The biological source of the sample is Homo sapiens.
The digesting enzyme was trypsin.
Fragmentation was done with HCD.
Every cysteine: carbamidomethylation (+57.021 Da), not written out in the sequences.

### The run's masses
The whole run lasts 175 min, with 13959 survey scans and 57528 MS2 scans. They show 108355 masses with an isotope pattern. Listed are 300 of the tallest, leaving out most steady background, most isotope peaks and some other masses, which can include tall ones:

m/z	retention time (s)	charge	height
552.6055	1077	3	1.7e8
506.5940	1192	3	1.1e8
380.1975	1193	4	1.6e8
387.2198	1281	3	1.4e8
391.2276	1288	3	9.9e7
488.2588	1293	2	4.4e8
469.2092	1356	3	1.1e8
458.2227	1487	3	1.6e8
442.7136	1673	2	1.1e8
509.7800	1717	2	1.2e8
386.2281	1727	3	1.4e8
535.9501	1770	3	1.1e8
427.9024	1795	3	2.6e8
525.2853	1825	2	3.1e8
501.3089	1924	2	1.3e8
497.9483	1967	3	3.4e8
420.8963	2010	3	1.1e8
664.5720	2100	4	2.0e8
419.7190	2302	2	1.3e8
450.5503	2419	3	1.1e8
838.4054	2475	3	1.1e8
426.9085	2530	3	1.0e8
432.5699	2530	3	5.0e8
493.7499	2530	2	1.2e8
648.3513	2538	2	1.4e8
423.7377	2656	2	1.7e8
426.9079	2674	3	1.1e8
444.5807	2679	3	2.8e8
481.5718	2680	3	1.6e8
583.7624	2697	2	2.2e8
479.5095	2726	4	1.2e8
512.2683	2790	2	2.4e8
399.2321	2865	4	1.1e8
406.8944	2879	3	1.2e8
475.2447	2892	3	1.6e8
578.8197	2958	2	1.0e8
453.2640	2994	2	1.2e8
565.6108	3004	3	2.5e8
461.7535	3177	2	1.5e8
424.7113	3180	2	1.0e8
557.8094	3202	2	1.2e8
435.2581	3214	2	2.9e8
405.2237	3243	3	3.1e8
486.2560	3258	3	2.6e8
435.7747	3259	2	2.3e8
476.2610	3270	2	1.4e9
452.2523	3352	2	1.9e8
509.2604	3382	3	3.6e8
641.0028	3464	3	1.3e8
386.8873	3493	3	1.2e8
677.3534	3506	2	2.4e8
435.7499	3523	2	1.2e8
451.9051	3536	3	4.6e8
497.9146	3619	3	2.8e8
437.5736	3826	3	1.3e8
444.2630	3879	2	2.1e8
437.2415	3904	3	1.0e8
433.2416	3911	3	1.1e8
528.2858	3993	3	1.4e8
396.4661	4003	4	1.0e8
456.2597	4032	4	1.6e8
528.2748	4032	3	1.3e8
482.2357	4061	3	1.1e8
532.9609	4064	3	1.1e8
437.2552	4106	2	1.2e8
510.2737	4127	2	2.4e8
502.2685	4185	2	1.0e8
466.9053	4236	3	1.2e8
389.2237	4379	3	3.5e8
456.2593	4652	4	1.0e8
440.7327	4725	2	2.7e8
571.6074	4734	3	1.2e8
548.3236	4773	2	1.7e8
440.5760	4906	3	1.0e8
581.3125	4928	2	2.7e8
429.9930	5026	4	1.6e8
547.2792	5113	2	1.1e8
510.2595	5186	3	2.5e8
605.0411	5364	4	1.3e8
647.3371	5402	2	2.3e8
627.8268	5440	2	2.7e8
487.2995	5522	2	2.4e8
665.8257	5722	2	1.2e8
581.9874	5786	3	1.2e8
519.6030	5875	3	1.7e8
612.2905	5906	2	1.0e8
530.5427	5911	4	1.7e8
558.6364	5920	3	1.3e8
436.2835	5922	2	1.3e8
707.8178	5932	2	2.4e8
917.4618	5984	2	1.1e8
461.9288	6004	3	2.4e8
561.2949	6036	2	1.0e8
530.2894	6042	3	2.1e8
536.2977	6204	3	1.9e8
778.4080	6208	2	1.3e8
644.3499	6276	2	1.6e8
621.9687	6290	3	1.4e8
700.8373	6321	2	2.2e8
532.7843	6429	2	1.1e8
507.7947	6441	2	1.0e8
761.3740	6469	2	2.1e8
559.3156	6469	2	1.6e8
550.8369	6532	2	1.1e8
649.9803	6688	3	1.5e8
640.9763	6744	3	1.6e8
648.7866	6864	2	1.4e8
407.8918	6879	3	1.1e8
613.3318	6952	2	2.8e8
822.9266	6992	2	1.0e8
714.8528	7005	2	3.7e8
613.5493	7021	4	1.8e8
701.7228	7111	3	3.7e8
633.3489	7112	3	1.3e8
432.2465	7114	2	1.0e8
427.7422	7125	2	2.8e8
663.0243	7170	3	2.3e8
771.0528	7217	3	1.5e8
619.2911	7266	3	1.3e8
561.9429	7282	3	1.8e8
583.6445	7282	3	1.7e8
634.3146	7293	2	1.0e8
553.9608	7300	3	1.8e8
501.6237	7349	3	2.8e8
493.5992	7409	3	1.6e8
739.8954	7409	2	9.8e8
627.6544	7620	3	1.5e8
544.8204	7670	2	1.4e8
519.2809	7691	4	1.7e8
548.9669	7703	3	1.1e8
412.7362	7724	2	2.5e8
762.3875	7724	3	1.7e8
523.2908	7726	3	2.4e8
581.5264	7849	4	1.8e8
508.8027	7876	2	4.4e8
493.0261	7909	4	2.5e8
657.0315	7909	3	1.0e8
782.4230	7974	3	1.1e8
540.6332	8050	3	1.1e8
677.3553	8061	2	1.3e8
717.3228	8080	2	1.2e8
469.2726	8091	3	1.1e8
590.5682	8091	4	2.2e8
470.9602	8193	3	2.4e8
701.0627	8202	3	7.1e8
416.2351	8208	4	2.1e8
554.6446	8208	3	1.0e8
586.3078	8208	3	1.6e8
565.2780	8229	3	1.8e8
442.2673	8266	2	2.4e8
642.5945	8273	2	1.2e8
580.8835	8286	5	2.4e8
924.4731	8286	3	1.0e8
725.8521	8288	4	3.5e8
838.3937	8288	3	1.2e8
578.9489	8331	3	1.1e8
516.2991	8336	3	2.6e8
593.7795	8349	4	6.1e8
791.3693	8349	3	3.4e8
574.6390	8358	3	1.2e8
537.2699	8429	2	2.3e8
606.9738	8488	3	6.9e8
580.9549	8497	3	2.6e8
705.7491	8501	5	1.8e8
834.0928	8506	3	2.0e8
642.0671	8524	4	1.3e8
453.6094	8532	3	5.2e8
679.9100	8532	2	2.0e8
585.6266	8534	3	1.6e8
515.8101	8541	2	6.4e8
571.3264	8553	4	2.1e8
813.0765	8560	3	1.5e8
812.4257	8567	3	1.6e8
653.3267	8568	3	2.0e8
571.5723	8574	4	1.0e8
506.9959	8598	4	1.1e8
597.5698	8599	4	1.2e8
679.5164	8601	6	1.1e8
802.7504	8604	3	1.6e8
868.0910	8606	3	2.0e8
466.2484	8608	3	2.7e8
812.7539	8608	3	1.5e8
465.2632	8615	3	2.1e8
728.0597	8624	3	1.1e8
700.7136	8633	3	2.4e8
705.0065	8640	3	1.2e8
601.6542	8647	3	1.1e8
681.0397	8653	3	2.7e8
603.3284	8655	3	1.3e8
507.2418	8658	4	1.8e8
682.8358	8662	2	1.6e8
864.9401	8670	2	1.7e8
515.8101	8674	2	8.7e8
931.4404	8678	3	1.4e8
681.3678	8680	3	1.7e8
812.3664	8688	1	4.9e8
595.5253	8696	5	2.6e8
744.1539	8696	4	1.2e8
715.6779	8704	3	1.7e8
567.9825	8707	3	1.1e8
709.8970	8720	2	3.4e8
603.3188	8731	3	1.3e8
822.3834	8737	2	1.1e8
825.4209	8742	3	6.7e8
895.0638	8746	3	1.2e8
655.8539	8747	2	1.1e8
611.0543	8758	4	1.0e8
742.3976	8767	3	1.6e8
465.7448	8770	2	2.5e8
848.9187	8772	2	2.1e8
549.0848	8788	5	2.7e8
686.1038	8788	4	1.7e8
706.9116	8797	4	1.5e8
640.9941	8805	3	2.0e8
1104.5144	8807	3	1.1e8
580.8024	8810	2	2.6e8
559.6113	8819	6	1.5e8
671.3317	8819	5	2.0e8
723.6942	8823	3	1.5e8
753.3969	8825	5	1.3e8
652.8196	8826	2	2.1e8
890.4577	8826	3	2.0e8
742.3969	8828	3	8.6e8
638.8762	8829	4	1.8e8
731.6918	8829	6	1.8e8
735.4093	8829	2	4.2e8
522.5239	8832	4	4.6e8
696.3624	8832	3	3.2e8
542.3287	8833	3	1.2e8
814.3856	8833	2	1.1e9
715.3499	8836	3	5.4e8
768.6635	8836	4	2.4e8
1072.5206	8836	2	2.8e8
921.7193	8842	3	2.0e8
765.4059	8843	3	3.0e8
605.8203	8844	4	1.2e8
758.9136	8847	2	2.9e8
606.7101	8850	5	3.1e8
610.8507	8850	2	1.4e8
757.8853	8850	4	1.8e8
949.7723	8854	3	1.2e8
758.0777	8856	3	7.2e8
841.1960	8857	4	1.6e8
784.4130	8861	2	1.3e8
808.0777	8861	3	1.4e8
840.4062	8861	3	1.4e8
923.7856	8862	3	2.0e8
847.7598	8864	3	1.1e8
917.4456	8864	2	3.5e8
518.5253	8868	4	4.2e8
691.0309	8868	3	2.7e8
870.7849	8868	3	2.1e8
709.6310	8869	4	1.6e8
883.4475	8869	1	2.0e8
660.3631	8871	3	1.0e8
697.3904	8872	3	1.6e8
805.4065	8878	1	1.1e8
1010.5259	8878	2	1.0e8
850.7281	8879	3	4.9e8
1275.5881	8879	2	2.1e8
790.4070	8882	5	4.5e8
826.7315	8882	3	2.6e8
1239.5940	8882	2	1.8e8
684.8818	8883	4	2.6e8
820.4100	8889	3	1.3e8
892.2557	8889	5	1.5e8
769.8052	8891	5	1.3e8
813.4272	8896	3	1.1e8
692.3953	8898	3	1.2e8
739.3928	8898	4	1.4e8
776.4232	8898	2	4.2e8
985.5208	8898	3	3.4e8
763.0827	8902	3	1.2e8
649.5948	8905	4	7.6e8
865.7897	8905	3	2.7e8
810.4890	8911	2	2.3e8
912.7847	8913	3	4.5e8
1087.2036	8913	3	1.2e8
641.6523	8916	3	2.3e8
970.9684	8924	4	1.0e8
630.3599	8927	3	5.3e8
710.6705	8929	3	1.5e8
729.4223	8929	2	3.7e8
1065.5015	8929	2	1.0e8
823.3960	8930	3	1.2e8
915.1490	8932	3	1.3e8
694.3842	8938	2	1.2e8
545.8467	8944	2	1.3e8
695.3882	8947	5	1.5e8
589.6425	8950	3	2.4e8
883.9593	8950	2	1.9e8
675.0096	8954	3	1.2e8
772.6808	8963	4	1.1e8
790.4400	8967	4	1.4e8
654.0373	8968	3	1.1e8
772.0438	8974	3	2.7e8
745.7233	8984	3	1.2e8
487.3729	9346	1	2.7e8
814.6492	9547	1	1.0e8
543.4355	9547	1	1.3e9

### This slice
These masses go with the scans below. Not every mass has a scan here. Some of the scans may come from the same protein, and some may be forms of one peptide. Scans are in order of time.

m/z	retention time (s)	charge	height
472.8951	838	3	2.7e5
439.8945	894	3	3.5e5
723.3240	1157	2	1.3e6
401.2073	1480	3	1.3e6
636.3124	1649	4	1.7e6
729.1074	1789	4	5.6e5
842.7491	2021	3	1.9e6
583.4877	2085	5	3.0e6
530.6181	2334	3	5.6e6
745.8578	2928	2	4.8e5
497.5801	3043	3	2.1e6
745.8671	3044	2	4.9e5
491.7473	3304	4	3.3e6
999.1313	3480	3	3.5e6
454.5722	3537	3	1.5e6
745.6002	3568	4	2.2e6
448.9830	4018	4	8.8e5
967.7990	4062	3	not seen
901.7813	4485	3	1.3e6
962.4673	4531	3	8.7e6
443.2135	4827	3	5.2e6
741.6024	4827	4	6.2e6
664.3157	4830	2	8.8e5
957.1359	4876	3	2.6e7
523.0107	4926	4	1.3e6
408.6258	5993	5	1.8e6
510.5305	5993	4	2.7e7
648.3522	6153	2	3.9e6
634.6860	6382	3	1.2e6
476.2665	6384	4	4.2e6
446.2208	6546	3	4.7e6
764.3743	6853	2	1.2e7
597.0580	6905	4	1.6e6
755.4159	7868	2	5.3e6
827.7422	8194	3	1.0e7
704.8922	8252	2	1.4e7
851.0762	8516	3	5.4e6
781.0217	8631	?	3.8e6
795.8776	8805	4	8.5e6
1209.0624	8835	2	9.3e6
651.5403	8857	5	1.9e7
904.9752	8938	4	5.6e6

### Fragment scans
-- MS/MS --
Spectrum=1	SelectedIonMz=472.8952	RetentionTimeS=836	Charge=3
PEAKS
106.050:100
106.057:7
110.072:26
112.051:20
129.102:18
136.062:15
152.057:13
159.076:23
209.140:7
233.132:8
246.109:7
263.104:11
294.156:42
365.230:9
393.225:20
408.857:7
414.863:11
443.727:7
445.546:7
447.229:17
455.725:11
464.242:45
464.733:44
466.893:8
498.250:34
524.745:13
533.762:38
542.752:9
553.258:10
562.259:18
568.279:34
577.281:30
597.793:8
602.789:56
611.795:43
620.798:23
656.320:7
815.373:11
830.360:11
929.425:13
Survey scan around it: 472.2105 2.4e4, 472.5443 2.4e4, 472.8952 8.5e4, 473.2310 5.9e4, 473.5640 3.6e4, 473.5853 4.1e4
Putative peptide: VGHVTERTDASSAS 0.99
Fragment matches:
y1	106.050
y11++	562.259
b3	294.156
b4	393.225
b9++	498.250
b10++	533.762
b11++	577.281
b12++	620.798
b13++	656.320
y2-H2O	159.076
y3-H2O	246.109
y11-H2O++	553.258
b11-H2O++	568.279
b12-H2O++	611.795
a2	129.102
a4	365.230
parent-H2O+++	466.893
imm(H)	110.072

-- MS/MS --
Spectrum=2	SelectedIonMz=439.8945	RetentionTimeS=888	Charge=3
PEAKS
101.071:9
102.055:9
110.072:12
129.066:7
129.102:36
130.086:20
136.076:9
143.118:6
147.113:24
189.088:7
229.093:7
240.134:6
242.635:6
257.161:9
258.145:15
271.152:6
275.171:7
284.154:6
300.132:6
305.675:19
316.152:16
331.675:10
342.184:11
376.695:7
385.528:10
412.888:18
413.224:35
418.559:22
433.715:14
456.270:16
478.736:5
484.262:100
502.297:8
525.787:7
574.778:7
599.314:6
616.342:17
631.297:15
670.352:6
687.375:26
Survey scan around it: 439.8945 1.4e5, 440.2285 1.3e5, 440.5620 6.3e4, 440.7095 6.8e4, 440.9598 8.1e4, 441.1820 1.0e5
Putative peptide: NRAAAM[Oxidation]ANNLQK 0.99
Fragment matches:
y1	147.113
y2	275.171
y4	502.297
y5	616.342
y6	687.375
b2	271.152
b3	342.184
b4	413.224
b5	484.262
b5++	242.635
b6	631.297
b6++	316.152
y1-H2O	129.102
y1-NH3	130.086
y2-H2O	257.161
y2-NH3	258.145
y5-NH3	599.314
y6-NH3	670.352
a5	456.270
parent-CH4SO+++	418.559
internal-NN	229.093
internal-ANN	300.132
imm(Q)	101.071

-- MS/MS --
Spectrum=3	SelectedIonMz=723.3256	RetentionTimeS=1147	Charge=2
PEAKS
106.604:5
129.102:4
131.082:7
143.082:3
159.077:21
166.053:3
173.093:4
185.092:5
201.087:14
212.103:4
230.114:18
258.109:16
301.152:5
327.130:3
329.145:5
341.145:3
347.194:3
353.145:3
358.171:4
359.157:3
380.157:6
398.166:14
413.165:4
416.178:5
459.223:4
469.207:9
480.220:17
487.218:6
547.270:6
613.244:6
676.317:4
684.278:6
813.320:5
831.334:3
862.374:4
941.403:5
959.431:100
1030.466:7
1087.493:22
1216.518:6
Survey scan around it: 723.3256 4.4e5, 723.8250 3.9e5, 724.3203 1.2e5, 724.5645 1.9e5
Putative peptide: SAAEGAPGEEAEAEK 0.99
Fragment matches:
y3	347.194
y5	547.270
y6	676.317
y8	862.374
y9	959.431
y9++	480.220
y10	1030.466
y11	1087.493
y12	1216.518
b2	159.077
b3	230.114
b4	359.157
b5	416.178
b6	487.218
y1-H2O	129.102
b3-H2O	212.103
b4-H2O	341.145
b5-H2O	398.166
b6-H2O	469.207
a2	131.082
a6	459.223
internal-AA	143.082
internal-AE-CO	173.093
internal-AE	201.087
internal-AEG	258.109
internal-AAEG	329.145
internal-PGEE	413.165
internal-PGEEAE	613.244

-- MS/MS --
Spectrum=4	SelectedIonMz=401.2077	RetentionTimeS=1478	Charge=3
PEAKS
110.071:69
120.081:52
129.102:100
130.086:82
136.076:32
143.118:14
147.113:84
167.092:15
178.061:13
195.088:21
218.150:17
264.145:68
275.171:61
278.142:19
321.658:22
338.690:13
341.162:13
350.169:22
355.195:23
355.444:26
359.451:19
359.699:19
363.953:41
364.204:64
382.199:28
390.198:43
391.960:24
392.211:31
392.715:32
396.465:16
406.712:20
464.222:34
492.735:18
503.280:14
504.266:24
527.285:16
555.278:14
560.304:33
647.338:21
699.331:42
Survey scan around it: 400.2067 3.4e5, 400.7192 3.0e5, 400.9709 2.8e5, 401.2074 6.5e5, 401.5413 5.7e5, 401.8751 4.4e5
Putative peptide: GHRGFSGLDGAK 0.99
Fragment matches:
y1	147.113
y2	218.150
y3	275.171
y4	390.198
y5	503.280
y6	560.304
y7	647.338
y10++	504.266
y11+++	382.199
b2	195.088
b5	555.278
b5++	278.142
b6++	321.658
b7	699.331
b7++	350.169
b8++	406.712
b9++	464.222
b10++	492.735
y1-H2O	129.102
y1-NH3	130.086
b7-H2O++	341.162
a2	167.092
a5	527.285
imm(H)	110.071
imm(F)	120.081

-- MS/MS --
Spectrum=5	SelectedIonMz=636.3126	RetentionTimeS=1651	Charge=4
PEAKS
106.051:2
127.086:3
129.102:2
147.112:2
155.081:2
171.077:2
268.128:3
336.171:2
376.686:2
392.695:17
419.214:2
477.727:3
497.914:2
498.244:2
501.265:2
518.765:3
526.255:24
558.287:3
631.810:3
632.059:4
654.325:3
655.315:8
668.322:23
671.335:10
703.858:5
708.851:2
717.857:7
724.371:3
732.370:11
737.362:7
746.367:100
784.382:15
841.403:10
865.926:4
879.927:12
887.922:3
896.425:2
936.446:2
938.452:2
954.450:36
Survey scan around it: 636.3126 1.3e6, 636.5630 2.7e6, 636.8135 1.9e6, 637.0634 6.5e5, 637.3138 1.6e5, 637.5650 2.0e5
Putative peptide: GPRGETGPAGRP[Oxidation]GEVGPP[Oxidation]GP[Oxidation]P[Oxidation]GPAGEK 0.70; else none of these 0.30
Fragment matches:
y1	147.112
y5	501.265
y6	558.287
y7	671.335
y7++	336.171
y8	784.382
y8++	392.695
y9	841.403
y10	954.450
y10++	477.727
y11++	526.255
b2	155.081
b7	655.315
b8++	376.686
b11++	518.765
b14++	668.322
b15++	717.857
b16++	746.367
b16+++	497.914
b19++	879.927
b20++	936.446
b24+++	737.362
y1-H2O	129.102
b15-H2O++	708.851
a2	127.086
parent-H2O++++	631.810
parent-NH3++++	632.059
internal-P[Oxidation]G	171.077
internal-GPP[Oxidation]	268.128
b16+++ M+1	498.244

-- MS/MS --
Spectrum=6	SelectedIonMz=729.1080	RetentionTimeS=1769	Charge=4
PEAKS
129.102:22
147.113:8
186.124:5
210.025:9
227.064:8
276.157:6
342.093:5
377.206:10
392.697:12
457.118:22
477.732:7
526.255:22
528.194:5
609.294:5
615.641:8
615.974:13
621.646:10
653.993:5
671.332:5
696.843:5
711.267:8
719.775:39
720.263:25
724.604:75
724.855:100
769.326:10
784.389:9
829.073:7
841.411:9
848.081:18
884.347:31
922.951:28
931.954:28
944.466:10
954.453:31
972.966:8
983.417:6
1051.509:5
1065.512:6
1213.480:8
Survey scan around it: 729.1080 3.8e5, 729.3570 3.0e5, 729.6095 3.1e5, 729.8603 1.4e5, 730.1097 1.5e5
Putative peptide: EGGKGPRGETGPAGRP[Oxidation]GEVGPP[Oxidation]GP[Oxidation]P[Oxidation]GPAGEK 0.30; else none of these 0.70
Fragment matches:
y1	147.113
y2	276.157
y7	671.332
y8	784.389
y8++	392.697
y9	841.411
y10	954.453
y10++	477.732
y11	1051.509
y20++	944.466
y21++	972.966
y26+++	829.073
y27+++	848.081
y30++++	696.843
b6	526.255
b20++	931.954
b20+++	621.646
b21+++	653.993
b23++	1065.512
y1-H2O	129.102
b20-H2O++	922.951
parent-H2O++++	724.604
parent-NH3++++	724.855
internal-GK	186.124

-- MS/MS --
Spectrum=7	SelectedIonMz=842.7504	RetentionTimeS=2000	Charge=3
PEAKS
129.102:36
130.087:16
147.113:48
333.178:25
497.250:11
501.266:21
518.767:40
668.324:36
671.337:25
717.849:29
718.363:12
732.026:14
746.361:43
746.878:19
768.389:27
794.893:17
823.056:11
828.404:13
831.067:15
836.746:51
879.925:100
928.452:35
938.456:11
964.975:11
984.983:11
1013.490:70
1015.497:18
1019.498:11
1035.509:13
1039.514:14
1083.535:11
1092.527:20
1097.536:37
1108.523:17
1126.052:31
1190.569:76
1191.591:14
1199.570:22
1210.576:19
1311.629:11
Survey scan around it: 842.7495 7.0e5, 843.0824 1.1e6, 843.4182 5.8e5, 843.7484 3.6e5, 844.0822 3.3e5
Putative peptide: GPRGETGPAGRP[Oxidation]GEVGPP[Oxidation]GPP[Oxidation]GPAGEK 0.70; else none of these 0.30
Fragment matches:
y1	147.113
y3	333.178
y5	501.266
y7	671.337
y8	768.389
y10	938.456
y11	1035.509
y12	1092.527
y13	1191.591
y21++	964.975
y22++	1015.497
y24++	1108.523
b5	497.250
b11++	518.767
b14++	668.324
b15++	717.849
b16++	746.361
b17++	794.893
b19++	879.925
b20++	928.452
b21++	984.983
b22++	1013.490
b24++	1097.536
b25++	1126.052
b26++	1190.569
y1-H2O	129.102
y1-NH3	130.087
b11-NH3	1019.498
parent-H2O+++	836.746

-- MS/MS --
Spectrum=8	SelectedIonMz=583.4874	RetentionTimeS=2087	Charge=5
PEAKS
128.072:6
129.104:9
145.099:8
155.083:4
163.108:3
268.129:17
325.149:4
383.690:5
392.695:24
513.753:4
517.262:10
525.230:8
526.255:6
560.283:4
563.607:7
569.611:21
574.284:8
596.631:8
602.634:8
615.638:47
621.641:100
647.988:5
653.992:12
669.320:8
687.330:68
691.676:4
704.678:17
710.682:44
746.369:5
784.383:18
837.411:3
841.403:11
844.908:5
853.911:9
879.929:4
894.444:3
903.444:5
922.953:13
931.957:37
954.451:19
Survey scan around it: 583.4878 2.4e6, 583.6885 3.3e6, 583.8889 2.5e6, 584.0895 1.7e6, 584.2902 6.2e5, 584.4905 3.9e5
Putative peptide: EGGKGPRGETGPAGRP[Oxidation]GEVGPP[Oxidation]GPP[Oxidation]GP[Oxidation]AGEK 0.30; else none of these 0.70
Fragment matches:
y5	517.262
y6	574.284
y7	687.330
y8	784.383
y8++	392.695
y9	841.403
y10	954.451
b11++	513.753
b18++	853.911
b18+++	569.611
b19++	903.444
b19+++	602.634
b20++	931.957
b20+++	621.641
b21+++	653.992
b22+++	691.676
b23+++	710.682
b27+++	837.411
y7-H2O	669.320
y8-H2O++	383.690
b18-H2O++	844.908
b19-H2O++	894.444
b20-H2O++	922.953
internal-GPP[Oxidation]	268.129
internal-GPP[Oxidation]G	325.149

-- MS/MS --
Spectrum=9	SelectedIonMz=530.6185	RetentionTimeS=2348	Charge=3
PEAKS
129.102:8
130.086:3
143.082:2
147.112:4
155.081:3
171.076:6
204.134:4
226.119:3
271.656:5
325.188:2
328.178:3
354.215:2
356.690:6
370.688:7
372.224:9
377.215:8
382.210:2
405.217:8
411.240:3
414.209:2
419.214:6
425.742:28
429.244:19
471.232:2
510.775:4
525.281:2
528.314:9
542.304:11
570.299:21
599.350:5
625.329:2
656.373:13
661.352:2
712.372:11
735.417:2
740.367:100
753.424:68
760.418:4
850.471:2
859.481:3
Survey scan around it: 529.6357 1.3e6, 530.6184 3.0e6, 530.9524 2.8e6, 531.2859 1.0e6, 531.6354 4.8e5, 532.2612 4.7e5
Putative peptide: AGERGVP[Oxidation]GPPGAVGPAGK 0.75; else none of these 0.25
Fragment matches:
y1	147.112
y2	204.134
y4	372.224
y5	429.244
y6	528.314
y7	599.350
y8	656.373
y9	753.424
y9++	377.215
y10	850.471
y10++	425.742
y12++	510.775
b4	414.209
b5	471.232
b6	570.299
b8	740.367
b8++	370.688
b9++	419.214
y1-H2O	129.102
y1-NH3	130.086
y4-H2O	354.215
a6	542.304
a8	712.372
internal-P[Oxidation]G-CO	143.082
internal-GP	155.081
internal-P[Oxidation]G	171.076
internal-PGA	226.119
internal-PGAV	325.188
internal-PGAVG	382.210

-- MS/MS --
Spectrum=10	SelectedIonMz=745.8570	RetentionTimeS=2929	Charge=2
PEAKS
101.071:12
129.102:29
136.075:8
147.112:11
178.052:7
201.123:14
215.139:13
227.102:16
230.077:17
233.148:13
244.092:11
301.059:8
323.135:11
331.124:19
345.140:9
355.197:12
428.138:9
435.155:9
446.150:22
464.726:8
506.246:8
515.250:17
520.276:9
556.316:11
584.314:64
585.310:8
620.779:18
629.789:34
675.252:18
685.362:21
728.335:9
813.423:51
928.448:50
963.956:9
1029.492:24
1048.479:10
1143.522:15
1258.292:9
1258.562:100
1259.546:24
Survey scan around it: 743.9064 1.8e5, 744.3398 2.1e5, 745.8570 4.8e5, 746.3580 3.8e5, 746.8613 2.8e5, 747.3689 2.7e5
Putative peptide: NAREITQDTNDIT 0.99
Fragment matches:
y2	233.148
b5	584.314
b6	685.362
b7	813.423
b8	928.448
b8++	464.726
b9	1029.492
b9++	515.250
b11	1258.562
b11++	629.789
y2-H2O	215.139
b9-H2O++	506.246
b11-H2O++	620.779
a5	556.316
internal-ND	230.077
internal-QD	244.092
internal-DTN	331.124
internal-TQD	345.140
internal-DTND	446.150
imm(Q)	101.071

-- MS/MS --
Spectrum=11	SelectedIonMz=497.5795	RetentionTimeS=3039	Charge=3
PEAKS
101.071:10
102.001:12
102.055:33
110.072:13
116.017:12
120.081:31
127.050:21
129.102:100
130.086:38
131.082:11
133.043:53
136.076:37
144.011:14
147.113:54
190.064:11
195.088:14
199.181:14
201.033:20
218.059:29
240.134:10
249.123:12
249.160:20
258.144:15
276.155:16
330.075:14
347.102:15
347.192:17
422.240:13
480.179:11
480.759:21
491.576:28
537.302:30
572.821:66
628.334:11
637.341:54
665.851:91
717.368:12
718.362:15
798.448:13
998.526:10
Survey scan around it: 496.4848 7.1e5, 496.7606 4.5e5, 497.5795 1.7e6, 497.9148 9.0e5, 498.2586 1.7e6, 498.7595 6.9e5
Putative peptide: CGEAIRSLQEAEK 0.99
Fragment matches:
y1	147.113
y2	276.155
y3	347.192
y8++	480.759
y9++	537.302
y10++	572.821
y11++	637.341
y12++	665.851
b2	218.059
b3	347.102
y1-H2O	129.102
y1-NH3	130.086
y2-H2O	258.144
y11-H2O++	628.334
a1	133.043
a2	190.064
parent-H2O+++	491.576
imm(Q)	101.071
imm(E)	102.055

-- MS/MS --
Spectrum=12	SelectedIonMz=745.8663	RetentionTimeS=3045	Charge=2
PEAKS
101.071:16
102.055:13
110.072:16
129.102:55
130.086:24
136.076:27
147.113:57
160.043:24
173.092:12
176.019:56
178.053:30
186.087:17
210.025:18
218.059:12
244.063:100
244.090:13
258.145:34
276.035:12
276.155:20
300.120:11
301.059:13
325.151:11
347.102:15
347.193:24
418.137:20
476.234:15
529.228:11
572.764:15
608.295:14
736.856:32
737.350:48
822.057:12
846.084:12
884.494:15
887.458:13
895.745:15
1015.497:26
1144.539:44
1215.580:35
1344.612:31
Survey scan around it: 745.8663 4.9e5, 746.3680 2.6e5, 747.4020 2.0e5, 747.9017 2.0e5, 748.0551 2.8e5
The same neutral mass as scan 11, in a different charge state and at about the same time. The peaks in common include that scan's b2, b3, y1, y2 and y3.
Putative peptide: CGEAIRSLQEAEK 0.99
Fragment matches:
y1	147.113
y2	276.155
y3	347.193
y4	476.234
b2	218.059
b3	347.102
b4	418.137
b9	1015.497
b10	1144.539
b11	1215.580
b11++	608.295
b12	1344.612
y1-H2O	129.102
y1-NH3	130.086
y2-H2O	258.145
parent-H2O++	736.856
parent-NH3++	737.350
imm(Q)	101.071
imm(E)	102.055

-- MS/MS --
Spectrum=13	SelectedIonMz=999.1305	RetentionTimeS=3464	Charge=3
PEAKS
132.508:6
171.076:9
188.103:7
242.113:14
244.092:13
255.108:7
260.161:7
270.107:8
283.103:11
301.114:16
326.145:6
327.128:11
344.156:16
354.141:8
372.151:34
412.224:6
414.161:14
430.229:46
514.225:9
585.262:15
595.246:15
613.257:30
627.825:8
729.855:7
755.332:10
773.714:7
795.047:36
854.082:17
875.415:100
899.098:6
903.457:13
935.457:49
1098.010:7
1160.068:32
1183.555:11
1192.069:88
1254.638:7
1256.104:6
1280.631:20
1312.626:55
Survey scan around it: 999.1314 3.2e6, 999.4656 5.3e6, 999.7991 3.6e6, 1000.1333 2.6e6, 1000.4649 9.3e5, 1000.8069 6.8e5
Putative peptide: GDAGAP[Oxidation]GAP[Oxidation]GSQGAP[Oxidation]GLQGM[Oxidation]P[Oxidation]GERGAAGLP[Oxidation]GP[Oxidation]K 0.40; else none of these 0.60
Fragment matches:
y2	260.161
y4	430.229
y13	1254.638
y13++	627.825
y15++	729.855
y19++	935.457
y25++	1192.069
y27++	1256.104
y28++	1312.626
b3	244.092
b4	301.114
b5	372.151
b8	613.257
y19-CH4SO++	903.457
y25-CH4SO++	1160.068
y25-NH3++	1183.555
b4-H2O	283.103
b5-H2O	354.141
b8-H2O	595.246
a5	344.156
a8	585.262
internal-P[Oxidation]G	171.076
internal-GAP[Oxidation]	242.113
internal-P[Oxidation]GSQGA	514.225

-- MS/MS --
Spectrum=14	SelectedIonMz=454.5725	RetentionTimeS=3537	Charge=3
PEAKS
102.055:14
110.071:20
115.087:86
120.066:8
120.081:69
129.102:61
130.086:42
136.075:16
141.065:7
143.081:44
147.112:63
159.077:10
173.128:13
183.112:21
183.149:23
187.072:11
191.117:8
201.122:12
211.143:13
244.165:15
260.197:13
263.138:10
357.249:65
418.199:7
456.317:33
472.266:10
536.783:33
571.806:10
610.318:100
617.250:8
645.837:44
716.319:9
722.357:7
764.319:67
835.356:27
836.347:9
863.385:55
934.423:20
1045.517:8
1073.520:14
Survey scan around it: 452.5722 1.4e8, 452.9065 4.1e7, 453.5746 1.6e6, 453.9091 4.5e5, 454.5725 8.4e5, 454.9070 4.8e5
Putative peptide: AAFERESDVPLK 0.99
Fragment matches:
y1	147.112
y2	260.197
y3	357.249
y4	456.317
y8++	472.266
y9++	536.783
y10++	610.318
y11++	645.837
b2	143.081
y1-H2O	129.102
y1-NH3	130.086
a2	115.087
internal-PL-CO	183.149
internal-PL	211.143
imm(E)	102.055
imm(F)	120.081

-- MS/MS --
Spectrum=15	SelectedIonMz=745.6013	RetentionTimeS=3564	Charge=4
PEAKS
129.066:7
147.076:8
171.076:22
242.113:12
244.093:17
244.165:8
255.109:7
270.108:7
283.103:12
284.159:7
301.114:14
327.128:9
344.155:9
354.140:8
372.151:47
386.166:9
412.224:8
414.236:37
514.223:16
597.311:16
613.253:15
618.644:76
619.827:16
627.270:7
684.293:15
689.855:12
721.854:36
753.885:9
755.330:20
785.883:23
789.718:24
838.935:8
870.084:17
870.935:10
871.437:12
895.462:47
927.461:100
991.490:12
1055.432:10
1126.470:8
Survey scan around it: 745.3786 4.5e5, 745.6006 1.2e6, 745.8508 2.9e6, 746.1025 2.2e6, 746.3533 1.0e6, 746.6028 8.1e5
Putative peptide: GDAGAP[Oxidation]GAP[Oxidation]GSQGAP[Oxidation]GLQGM[Oxidation]P[Oxidation]GERGAAGLP[Oxidation]GPK 0.40; else none of these 0.60
Fragment matches:
y2	244.165
y4	414.236
y13++	619.827
y15++	721.854
y16++	785.883
y18++	870.935
y19++	927.461
y19+++	618.644
y21++	991.490
y25+++	789.718
y28+++	870.084
b3	244.093
b4	301.114
b5	372.151
b8	613.253
b13	1055.432
b14	1126.470
y3-NH3	284.159
y15-CH4SO++	689.855
y16-CH4SO++	753.885
y18-CH4SO++	838.935
y19-CH4SO++	895.462
b4-H2O	283.103
b5-H2O	354.140
a5	344.155
internal-AG	129.066
internal-P[Oxidation]G	171.076
internal-GAP[Oxidation]	242.113
internal-P[Oxidation]GSQ	386.166
internal-P[Oxidation]GSQGA	514.223
y18++ M+1	871.437

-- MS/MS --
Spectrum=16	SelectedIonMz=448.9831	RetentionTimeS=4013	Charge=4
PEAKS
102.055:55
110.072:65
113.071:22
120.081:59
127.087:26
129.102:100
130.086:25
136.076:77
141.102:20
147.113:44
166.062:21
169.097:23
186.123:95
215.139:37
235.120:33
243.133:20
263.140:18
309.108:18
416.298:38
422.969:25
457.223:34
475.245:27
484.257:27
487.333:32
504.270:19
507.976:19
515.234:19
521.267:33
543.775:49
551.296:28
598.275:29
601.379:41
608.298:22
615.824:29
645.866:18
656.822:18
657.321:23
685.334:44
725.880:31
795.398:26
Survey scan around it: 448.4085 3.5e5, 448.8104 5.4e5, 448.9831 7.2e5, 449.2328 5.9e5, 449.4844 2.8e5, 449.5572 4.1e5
Putative peptide: NVECARVYAENAIRK 0.90
Fragment matches:
y1	147.113
y3	416.298
y4	487.333
y5	601.379
y11++	645.866
y12++	725.880
y12+++	484.257
y1-H2O	129.102
y1-NH3	130.086
a2	186.123
imm(E)	102.055
imm(Y)	136.076

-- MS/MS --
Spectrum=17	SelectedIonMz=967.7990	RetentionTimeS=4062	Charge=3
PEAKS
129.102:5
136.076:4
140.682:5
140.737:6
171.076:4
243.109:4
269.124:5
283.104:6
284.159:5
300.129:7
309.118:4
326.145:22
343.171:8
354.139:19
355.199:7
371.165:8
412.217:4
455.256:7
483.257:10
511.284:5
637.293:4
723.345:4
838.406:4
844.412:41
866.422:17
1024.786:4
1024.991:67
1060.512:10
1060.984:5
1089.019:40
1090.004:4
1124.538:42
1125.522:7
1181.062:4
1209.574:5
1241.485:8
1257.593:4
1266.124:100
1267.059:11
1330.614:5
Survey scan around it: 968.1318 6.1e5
Putative peptide: GANGAP[Oxidation]GIAGAP[Oxidation]GFP[Oxidation]GARGP[Oxidation]SGPQGP[Oxidation]GGPP[Oxidation]GPK 0.15; else GANGAP[Oxidation]GIAGAP[Oxidation]GFP[Oxidation]GARGPSGP[Oxidation]QGP[Oxidation]GGPP[Oxidation]GPK 0.15; else none of these 0.70
Fragment matches, assuming the first:
y5	511.284
y19++	866.422
y22++	1024.991
y23++	1060.512
y24++	1089.019
y25++	1124.538
y26++	1181.062
y27++	1209.574
y28++	1266.124
b3	243.109
b4	300.129
b5	371.165
y1-H2O	129.102
y3-NH3	284.159
y28-NH3++	1257.593
b4-NH3	283.104
b5-NH3	354.139
b8-NH3	637.293
a5	343.171
internal-P[Oxidation]G	171.076
internal-AP[Oxidation]GI	355.199
internal-P[Oxidation]GIAG	412.217
internal-P[Oxidation]GIAGA	483.257

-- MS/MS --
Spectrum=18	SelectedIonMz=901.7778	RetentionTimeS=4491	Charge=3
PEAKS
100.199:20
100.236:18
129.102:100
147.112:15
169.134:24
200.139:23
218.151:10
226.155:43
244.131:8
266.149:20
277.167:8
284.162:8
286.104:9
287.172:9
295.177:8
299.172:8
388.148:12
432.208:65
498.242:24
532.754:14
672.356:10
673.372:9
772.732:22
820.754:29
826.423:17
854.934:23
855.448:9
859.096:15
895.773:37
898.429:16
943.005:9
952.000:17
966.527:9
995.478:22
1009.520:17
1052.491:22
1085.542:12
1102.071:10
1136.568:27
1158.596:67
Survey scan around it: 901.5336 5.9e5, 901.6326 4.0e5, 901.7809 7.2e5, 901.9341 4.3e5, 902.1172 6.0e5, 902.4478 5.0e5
Putative peptide: GADGSP[Oxidation]GKDGVRGLTGPIGPP[Oxidation]GPAGAP[Oxidation]GDK 0.35; else none of these 0.65
Fragment matches:
y1	147.112
y4	432.208
y10	898.429
y11	995.478
y11++	498.242
y12	1052.491
y21++	952.000
y22++	1009.520
y24++	1102.071
y25++	1158.596
y27+++	820.754
y28+++	859.096
b5	388.148
b18++	826.423
b19++	854.934
b26++	1136.568
y1-H2O	129.102
y2-H2O	244.131
y21-H2O++	943.005
parent-H2O+++	895.773
internal-P[Oxidation]GD	286.104
internal-P[Oxidation]GK	299.172

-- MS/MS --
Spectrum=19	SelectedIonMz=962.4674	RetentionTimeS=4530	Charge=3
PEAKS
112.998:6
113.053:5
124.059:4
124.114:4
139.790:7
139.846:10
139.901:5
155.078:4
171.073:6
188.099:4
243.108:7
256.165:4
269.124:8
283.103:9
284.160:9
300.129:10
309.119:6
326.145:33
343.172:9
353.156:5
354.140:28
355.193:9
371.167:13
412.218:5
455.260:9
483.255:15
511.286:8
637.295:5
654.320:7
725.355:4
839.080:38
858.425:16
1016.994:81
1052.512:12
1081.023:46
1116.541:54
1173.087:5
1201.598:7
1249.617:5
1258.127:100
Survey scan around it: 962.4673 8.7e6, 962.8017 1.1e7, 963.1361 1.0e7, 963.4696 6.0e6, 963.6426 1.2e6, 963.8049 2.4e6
Putative peptide: GANGAP[Oxidation]GIAGAP[Oxidation]GFP[Oxidation]GARGPSGPQGP[Oxidation]GGPP[Oxidation]GPK 0.25; else none of these 0.75
Fragment matches:
y5	511.286
y19++	858.425
y22++	1016.994
y23++	1052.512
y24++	1081.023
y25++	1116.541
y26++	1173.087
y27++	1201.598
y28++	1258.127
b3	243.108
b4	300.129
b5	371.167
b8	654.320
b9	725.355
y3-NH3	284.160
b4-NH3	283.103
b5-H2O	353.156
b5-NH3	354.140
b8-NH3	637.295
a5	343.172
internal-P[Oxidation]GIAG	412.218
internal-P[Oxidation]GIAGA	483.255

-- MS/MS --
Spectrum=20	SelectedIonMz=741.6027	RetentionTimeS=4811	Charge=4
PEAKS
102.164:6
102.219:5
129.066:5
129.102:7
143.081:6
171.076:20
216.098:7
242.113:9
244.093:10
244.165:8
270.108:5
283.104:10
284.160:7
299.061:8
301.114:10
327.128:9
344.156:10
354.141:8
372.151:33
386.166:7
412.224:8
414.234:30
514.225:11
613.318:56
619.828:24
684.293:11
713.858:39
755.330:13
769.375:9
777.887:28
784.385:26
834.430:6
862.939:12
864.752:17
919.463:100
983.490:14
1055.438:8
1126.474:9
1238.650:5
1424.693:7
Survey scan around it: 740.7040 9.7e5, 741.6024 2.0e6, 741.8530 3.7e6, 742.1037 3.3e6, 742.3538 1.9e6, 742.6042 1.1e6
Putative peptide: GDAGAP[Oxidation]GAP[Oxidation]GSQGAP[Oxidation]GLQGMP[Oxidation]GERGAAGLP[Oxidation]GPK 0.35; else none of these 0.65
Fragment matches:
y2	244.165
y4	414.234
y13	1238.650
y13++	619.828
y15++	713.858
y16++	777.887
y17++	834.430
y18++	862.939
y19++	919.463
y21++	983.490
y25+++	784.385
y28+++	864.752
b3	244.093
b4	301.114
b5	372.151
b13	1055.438
b14	1126.474
y1-H2O	129.102
y3-NH3	284.160
y16-NH3++	769.375
b4-H2O	283.104
b5-H2O	354.141
a3	216.098
a5	344.156
internal-AG	129.066
internal-AA	143.081
internal-P[Oxidation]G	171.076
internal-GAP[Oxidation]	242.113
internal-P[Oxidation]GSQ	386.166
internal-P[Oxidation]GSQGA	514.225

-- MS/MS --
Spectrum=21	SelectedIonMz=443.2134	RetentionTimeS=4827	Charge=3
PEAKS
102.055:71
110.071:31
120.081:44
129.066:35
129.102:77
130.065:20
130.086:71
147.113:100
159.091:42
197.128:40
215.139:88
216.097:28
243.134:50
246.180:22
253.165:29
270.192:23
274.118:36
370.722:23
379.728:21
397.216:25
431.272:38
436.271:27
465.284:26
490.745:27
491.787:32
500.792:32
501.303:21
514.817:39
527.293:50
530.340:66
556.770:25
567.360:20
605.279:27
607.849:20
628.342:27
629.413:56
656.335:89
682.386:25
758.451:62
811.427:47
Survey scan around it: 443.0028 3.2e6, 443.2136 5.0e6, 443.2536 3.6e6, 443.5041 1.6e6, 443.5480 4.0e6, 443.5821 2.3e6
Putative peptide: TNDWEDHLAVK 0.99
Fragment matches:
y1	147.113
y2	246.180
y5	567.360
y6	682.386
y7	811.427
y9++	556.770
b2	216.097
y1-H2O	129.102
y1-NH3	130.086
y7-H2O++	397.216
y8-NH3++	490.745
y10-NH3++	605.279
imm(E)	102.055
imm(H)	110.071
imm(W)	159.091

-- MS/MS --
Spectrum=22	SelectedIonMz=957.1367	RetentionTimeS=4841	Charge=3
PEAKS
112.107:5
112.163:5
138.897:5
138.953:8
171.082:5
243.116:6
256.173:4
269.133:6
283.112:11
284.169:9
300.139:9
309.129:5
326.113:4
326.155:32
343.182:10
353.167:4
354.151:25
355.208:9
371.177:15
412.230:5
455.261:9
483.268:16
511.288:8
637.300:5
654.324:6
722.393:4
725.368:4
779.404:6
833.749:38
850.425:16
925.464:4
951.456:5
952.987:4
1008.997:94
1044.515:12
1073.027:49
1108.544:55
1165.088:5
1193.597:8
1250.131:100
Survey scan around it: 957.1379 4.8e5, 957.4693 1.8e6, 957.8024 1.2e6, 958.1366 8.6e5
Putative peptide: GANGAP[Oxidation]GIAGAP[Oxidation]GFP[Oxidation]GARGPSGPQGPGGPP[Oxidation]GPK 0.25; else none of these 0.75
Fragment matches:
y5	511.288
y9	779.404
y19++	850.425
y22++	1008.997
y23++	1044.515
y24++	1073.027
y25++	1108.544
y26++	1165.088
y27++	1193.597
y28++	1250.131
b8	654.324
b8-NH3	637.300
parent-NH3+++	951.456

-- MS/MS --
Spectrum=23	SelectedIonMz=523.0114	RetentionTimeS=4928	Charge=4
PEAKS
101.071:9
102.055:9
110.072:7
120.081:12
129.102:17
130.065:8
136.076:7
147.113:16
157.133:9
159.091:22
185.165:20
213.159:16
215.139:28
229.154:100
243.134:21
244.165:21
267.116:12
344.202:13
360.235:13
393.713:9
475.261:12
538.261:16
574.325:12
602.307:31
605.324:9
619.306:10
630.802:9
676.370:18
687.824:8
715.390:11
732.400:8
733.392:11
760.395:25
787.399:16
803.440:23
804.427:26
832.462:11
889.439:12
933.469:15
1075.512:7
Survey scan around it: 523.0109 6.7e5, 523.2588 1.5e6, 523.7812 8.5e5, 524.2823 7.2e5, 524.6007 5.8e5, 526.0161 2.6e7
Putative peptide: VTRMNINGQWEGEVN[Deamidated]GRK 0.99
Fragment matches:
y1	147.113
y3	360.235
y4	475.261
y4+++	159.091
y5	574.325
y7	760.395
y8	889.439
y9	1075.512
y9++	538.261
y11++	630.802
y12++	687.824
b5	602.307
b6	715.390
y1-H2O	129.102
imm(Q)	101.071
imm(E)	102.055

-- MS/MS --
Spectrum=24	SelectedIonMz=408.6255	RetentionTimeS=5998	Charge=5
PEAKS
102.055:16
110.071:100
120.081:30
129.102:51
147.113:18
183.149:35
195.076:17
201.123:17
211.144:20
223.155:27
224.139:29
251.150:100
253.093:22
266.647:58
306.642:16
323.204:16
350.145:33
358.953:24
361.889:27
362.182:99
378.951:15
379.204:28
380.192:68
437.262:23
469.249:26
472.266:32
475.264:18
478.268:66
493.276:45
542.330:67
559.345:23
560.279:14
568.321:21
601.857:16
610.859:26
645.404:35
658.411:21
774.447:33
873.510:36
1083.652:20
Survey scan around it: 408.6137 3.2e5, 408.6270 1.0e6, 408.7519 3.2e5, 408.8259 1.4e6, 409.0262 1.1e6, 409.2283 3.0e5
Putative peptide: HLEINPDHPIVETLRQK 0.99
Fragment matches:
y1	147.113
y5	645.404
y5++	323.204
y6	774.447
y7	873.510
y7++	437.262
y9	1083.652
y9++	542.330
y9+++	361.889
y10++	610.859
y12+++	478.268
b2	251.150
b3	380.192
b4	493.276
y1-H2O	129.102
y10-H2O++	601.857
b3-H2O	362.182
b4-H2O	475.264
a2	223.155
internal-PI-CO	183.149
internal-PI	211.144
internal-DH	253.093
internal-PDH	350.145
internal-PDHPI	560.279
imm(E)	102.055
imm(H)	110.071

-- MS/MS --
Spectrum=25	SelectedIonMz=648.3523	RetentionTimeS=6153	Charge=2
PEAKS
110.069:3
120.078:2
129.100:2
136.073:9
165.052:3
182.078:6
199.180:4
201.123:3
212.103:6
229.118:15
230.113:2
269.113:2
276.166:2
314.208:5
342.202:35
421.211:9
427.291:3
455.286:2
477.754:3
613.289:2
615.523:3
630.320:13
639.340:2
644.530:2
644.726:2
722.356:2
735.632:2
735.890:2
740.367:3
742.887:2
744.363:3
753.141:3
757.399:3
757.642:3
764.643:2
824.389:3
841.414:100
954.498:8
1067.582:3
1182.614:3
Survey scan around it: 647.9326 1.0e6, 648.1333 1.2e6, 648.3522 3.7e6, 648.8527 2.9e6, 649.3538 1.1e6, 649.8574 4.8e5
Putative peptide: IDIIPNPQERT 0.99
Fragment matches:
y2	276.166
y5	630.320
y6	744.363
y7	841.414
y7++	421.211
y8	954.498
y8++	477.754
y9	1067.582
y10	1182.614
b2	229.118
b3	342.202
b4	455.286
y5-NH3	613.289
y7-NH3	824.389
a2	201.123
a3	314.208
a4	427.291
parent-H2O++	639.340
internal-PN	212.103
internal-PNPQER	722.356

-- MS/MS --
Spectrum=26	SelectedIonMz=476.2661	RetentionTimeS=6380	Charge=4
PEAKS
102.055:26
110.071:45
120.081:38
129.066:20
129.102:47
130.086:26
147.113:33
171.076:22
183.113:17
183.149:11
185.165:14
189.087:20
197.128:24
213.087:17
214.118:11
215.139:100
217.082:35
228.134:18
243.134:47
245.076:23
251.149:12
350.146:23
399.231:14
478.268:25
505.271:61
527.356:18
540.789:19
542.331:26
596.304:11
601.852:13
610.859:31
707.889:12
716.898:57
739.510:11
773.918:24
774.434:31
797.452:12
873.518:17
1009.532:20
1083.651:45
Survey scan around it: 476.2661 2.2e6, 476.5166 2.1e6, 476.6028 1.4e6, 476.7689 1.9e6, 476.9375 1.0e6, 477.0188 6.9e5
Against scan 24, the neutral mass is about 137.06 Da lighter. Recurring here: that scan's y1, y7, y9, y9++, y10++ and y12+++. Moved by the same mass: scan 24's b3 to 243.134 (b2 here).
Putative peptide: LEINPDHPIVETLRQK 0.99
Fragment matches:
y1	147.113
y7	873.518
y9	1083.651
y9++	542.331
y10++	610.859
y12++	716.898
y12+++	478.268
y13++	773.918
b2	243.134
y1-H2O	129.102
y1-NH3	130.086
y10-H2O++	601.852
y12-H2O++	707.889
a2	215.139
internal-PD	213.087
internal-IN	228.134
internal-PDH	350.146
imm(E)	102.055
imm(H)	110.071

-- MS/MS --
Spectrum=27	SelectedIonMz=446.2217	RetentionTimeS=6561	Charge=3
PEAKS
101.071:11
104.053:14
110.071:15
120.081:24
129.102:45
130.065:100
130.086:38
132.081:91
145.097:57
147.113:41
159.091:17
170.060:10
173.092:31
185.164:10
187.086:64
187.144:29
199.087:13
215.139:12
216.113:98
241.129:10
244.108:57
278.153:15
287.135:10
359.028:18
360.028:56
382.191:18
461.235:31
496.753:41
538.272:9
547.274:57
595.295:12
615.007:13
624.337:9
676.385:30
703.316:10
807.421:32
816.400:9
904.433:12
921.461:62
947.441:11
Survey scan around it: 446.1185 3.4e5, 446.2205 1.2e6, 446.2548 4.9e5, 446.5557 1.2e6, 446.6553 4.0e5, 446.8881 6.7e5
Putative peptide: GWTANMERIMK 0.99
Fragment matches:
y1	147.113
y2	278.153
y5	676.385
y6	807.421
y7	921.461
y7++	461.235
y8++	496.753
y9++	547.274
b2	244.108
y1-H2O	129.102
y1-NH3	130.086
y7-NH3	904.433
y9-H2O++	538.272
a2	216.113
internal-TA-CO	145.097
internal-TA	173.092
internal-TAN	287.135
imm(M)	104.053
imm(W)	159.091

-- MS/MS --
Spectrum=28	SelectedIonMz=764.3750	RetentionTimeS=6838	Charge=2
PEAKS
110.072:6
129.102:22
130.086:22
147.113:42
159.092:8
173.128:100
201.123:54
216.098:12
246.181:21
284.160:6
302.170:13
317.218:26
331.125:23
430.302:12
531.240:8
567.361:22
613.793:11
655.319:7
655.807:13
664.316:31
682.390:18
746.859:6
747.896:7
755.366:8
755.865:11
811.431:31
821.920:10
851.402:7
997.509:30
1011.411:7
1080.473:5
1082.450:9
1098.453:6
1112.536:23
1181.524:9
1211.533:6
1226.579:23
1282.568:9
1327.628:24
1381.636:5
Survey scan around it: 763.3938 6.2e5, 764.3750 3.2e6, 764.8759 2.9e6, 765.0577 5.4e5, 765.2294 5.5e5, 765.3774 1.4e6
Relative to scan 21, this peptide measures about 200.12 Da heavier. Shared peaks include scan 21's y1, y2, y5, y6 and y7.
Putative peptide: SLTNDWEDHLAVK 0.99
Fragment matches:
y1	147.113
y2	246.181
y3	317.218
y4	430.302
y5	567.361
y6	682.390
y7	811.431
y8	997.509
y9	1112.536
y10	1226.579
y10++	613.793
y11	1327.628
y11++	664.316
b2	201.123
b3	302.170
b5	531.240
b9	1098.453
b10	1211.533
b11	1282.568
b12	1381.636
y1-H2O	129.102
y1-NH3	130.086
y11-NH3++	655.807
b3-H2O	284.160
a2	173.128
parent-H2O++	755.366
parent-NH3++	755.865
internal-TN	216.098
internal-TND	331.125
imm(H)	110.072
imm(W)	159.092

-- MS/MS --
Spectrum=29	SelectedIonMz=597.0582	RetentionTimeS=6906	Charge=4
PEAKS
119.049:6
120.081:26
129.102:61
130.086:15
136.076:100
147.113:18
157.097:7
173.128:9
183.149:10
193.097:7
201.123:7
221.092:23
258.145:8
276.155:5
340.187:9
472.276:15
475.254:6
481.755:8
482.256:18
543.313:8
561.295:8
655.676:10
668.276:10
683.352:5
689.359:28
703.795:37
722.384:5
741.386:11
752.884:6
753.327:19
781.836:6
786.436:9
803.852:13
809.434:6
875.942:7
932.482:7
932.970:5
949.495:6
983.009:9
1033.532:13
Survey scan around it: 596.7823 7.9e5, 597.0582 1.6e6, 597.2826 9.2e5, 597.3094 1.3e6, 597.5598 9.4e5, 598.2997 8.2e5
Putative peptide: YGVTTLVRVCDATYDKAPVEK 0.99
Fragment matches:
y1	147.113
y2	276.155
y4	472.276
y5	543.313
y7	786.436
y8	949.495
y8++	475.254
y10++	561.295
y15++	875.942
y16++	932.482
y17++	983.009
y17+++	655.676
y18++	1033.532
y18+++	689.359
y19+++	722.384
y20+++	741.386
b2	221.092
y1-H2O	129.102
y1-NH3	130.086
y2-H2O	258.145
a2	193.097
internal-GV	157.097
internal-VT-CO	173.128
internal-VT	201.123
imm(Y)	136.076

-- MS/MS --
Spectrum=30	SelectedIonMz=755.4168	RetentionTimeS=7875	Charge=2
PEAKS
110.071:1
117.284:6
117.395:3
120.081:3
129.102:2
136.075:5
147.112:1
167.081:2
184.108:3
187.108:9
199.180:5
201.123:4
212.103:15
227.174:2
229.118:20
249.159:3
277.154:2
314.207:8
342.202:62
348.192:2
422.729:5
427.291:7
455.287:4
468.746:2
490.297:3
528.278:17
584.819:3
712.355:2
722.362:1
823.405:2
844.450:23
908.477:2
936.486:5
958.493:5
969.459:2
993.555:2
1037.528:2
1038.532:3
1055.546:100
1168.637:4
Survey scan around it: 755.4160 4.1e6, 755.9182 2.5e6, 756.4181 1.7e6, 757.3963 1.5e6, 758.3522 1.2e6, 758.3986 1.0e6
Compared with scan 25, the neutral mass is about 214.13 Da heavier. Recurring here: that scan's b2, b3 and b4. Moved by the same mass, divided by the ion's charge: that scan's y2 to 490.297 (y4 here), y5 to 844.450 (y7 here), y6 to 958.493 (y8 here), y7 to 1055.546 (y9 here), y7++ to 528.278 (y9++ here).
Putative peptide: IDIIPNPQERTLT 0.99
Fragment matches:
y4	490.297
y7	844.450
y7++	422.729
y8	958.493
y9	1055.546
y9++	528.278
y10	1168.637
y10++	584.819
b2	229.118
b3	342.202
b4	455.287
y9-H2O	1037.528
a2	201.123
a3	314.207
a4	427.291
internal-PN-CO	184.108
internal-II-CO	199.180
internal-PN	212.103
internal-II	227.174
internal-PNPQER	722.362

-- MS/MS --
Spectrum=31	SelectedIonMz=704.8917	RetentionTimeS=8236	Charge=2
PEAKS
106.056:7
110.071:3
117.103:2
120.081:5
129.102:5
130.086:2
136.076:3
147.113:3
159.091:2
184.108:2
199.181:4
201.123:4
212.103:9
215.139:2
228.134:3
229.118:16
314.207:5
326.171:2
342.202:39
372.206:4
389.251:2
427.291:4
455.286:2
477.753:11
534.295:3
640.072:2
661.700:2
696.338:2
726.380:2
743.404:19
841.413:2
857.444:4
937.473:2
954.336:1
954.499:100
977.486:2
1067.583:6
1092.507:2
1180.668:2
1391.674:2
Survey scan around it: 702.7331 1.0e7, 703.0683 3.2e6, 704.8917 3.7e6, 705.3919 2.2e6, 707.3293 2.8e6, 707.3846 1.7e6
Compared with scan 30, the neutral mass is about 101.05 Da lighter. Shared peaks include that scan's b2, b3 and b4. Shifted by that mass, divided by the ion's charge: scan 30's y4 to 389.251 (y3 here), y7 to 743.404 (y6 here), y7++ to 372.206 (y6++ here), y8 to 857.444 (y7 here), y9 to 954.499 (y8 here).
Putative peptide: IDIIPNPQERTL 0.99
Fragment matches:
y3	389.251
y6	743.404
y6++	372.206
y7	857.444
y8	954.499
y8++	477.753
y9	1067.583
y9++	534.295
y10	1180.668
b2	229.118
b3	342.202
b4	455.286
y2-H2O	215.139
y6-NH3	726.380
y8-NH3	937.473
a2	201.123
a3	314.207
a4	427.291
internal-PN-CO	184.108
internal-PN	212.103

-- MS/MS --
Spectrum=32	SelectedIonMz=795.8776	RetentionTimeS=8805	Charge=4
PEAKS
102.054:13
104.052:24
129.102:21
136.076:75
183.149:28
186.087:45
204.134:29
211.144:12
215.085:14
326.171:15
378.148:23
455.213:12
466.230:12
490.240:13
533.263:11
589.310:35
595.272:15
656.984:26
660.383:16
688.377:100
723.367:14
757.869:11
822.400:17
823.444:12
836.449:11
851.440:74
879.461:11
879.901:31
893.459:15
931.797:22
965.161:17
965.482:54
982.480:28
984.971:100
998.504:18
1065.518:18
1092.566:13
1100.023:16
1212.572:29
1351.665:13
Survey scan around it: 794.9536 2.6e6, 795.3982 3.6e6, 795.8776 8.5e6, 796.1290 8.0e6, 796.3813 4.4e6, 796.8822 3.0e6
Putative peptide: RGFEVVYMTEPIDEYCVQQLKEFDGK 0.99
Fragment matches:
y2	204.134
y4	466.230
y5	595.272
y6	723.367
y7	836.449
y9	1092.566
y11	1351.665
y12++	757.869
y14++	879.901
y16++	984.971
y16+++	656.984
y18++	1100.023
b4	490.240
b5	589.310
b6	688.377
b7	851.440
b8	982.480
b10	1212.572
y1-H2O	129.102
b9-H2O	1065.518
b9-H2O++	533.263
a6	660.383
a7	823.444
internal-PI-CO	183.149
internal-PI	211.144
internal-PID	326.171
internal-EPID	455.213
imm(E)	102.054
imm(M)	104.052
imm(Y)	136.076

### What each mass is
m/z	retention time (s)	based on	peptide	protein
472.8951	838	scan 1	VGHVTERTDASSAS	RBM39
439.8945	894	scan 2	NRAAAM[Oxidation]ANNLQK	RBM39
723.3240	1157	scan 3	SAAEGAPGEEAEAEK	AMPH
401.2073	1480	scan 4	GHRGFSGLDGAK	COL1A1
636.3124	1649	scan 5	GPRGETGPAGRP[Oxidation]GEVGPP[Oxidation]GP[Oxidation]P[Oxidation]GPAGEK (uncertain)	COL1A1, if the peptide is right
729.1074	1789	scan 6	EGGKGPRGETGPAGRP[Oxidation]GEVGPP[Oxidation]GP[Oxidation]P[Oxidation]GPAGEK (only a guess)	COL1A1, if the peptide is right
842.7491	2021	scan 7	GPRGETGPAGRP[Oxidation]GEVGPP[Oxidation]GPP[Oxidation]GPAGEK (uncertain)	COL1A1, if the peptide is right
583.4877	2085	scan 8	EGGKGPRGETGPAGRP[Oxidation]GEVGPP[Oxidation]GPP[Oxidation]GP[Oxidation]AGEK (only a guess)	COL1A1, if the peptide is right
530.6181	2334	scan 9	AGERGVP[Oxidation]GPPGAVGPAGK (uncertain)	COL1A1, if the peptide is right
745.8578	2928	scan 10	NAREITQDTNDIT	SIRPA
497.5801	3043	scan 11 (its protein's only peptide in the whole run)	CGEAIRSLQEAEK	BROX (rests on one peptide)
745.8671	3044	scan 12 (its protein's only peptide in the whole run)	CGEAIRSLQEAEK	BROX (rests on one peptide)
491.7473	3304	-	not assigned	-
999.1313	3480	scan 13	GDAGAP[Oxidation]GAP[Oxidation]GSQGAP[Oxidation]GLQGM[Oxidation]P[Oxidation]GERGAAGLP[Oxidation]GP[Oxidation]K (only a guess)	COL1A1, if the peptide is right
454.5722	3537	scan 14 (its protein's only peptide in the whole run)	AAFERESDVPLK	MYDGF (rests on one peptide)
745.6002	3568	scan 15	GDAGAP[Oxidation]GAP[Oxidation]GSQGAP[Oxidation]GLQGM[Oxidation]P[Oxidation]GERGAAGLP[Oxidation]GPK (only a guess)	COL1A1, if the peptide is right
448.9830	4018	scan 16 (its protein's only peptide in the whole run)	NVECARVYAENAIRK	CHMP1A (rests on one peptide)
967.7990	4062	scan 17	GANGAP[Oxidation]GIAGAP[Oxidation]GFP[Oxidation]GARGP[Oxidation]SGPQGP[Oxidation]GGPP[Oxidation]GPK (only a guess)	COL1A1, if the peptide is right
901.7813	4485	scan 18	GADGSP[Oxidation]GKDGVRGLTGPIGPP[Oxidation]GPAGAP[Oxidation]GDK (only a guess)	COL1A1, if the peptide is right
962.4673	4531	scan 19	GANGAP[Oxidation]GIAGAP[Oxidation]GFP[Oxidation]GARGPSGPQGP[Oxidation]GGPP[Oxidation]GPK (only a guess)	COL1A1, if the peptide is right
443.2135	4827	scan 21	TNDWEDHLAVK	HSP90AB1 (or a close relative)
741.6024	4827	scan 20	GDAGAP[Oxidation]GAP[Oxidation]GSQGAP[Oxidation]GLQGMP[Oxidation]GERGAAGLP[Oxidation]GPK (only a guess)	COL1A1, if the peptide is right
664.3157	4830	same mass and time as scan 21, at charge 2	TNDWEDHLAVK	HSP90AB1 (or a close relative)
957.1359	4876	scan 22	GANGAP[Oxidation]GIAGAP[Oxidation]GFP[Oxidation]GARGPSGPQGPGGPP[Oxidation]GPK (only a guess)	COL1A1, if the peptide is right
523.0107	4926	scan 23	VTRMNINGQWEGEVN[Deamidated]GRK	CRKL
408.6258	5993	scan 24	HLEINPDHPIVETLRQK	HSP90AB1
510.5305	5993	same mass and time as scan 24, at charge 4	HLEINPDHPIVETLRQK	HSP90AB1
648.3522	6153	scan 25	IDIIPNPQERT	HSP90AB1 (or a close relative)
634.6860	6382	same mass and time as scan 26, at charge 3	LEINPDHPIVETLRQK	HSP90AB1
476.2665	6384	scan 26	LEINPDHPIVETLRQK	HSP90AB1
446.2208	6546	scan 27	GWTANMERIMK	HSP90AB1 (or a close relative)
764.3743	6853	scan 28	SLTNDWEDHLAVK	HSP90AB1 (or a close relative)
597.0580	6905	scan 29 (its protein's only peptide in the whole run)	YGVTTLVRVCDATYDKAPVEK	PTP4A2 (rests on one peptide)
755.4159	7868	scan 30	IDIIPNPQERTLT	HSP90AB1
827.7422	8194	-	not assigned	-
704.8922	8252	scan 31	IDIIPNPQERTL	HSP90AB1 (or a close relative)
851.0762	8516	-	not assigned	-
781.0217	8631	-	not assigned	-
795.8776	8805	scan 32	RGFEVVYMTEPIDEYCVQQLKEFDGK	HSP90AB1
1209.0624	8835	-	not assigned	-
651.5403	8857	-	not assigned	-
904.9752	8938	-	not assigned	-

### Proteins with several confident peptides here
- Scans 1 and 2: 2 peptides of RNA-binding protein 39 (RBM39, Q14498). These scans cover residues 233-244 and 323-336 of its 530 residues.
- Scans 21, 24, 25, 26, 27, 28, 30, 31 and 32: 9 peptides of Heat shock protein HSP 90-beta (HSP90AB1, P08238). These scans cover residues 73-85, 307-319, 506-531, 597-607 and 625-641 of its 724 residues. 5 of the peptides could also come from a close relative.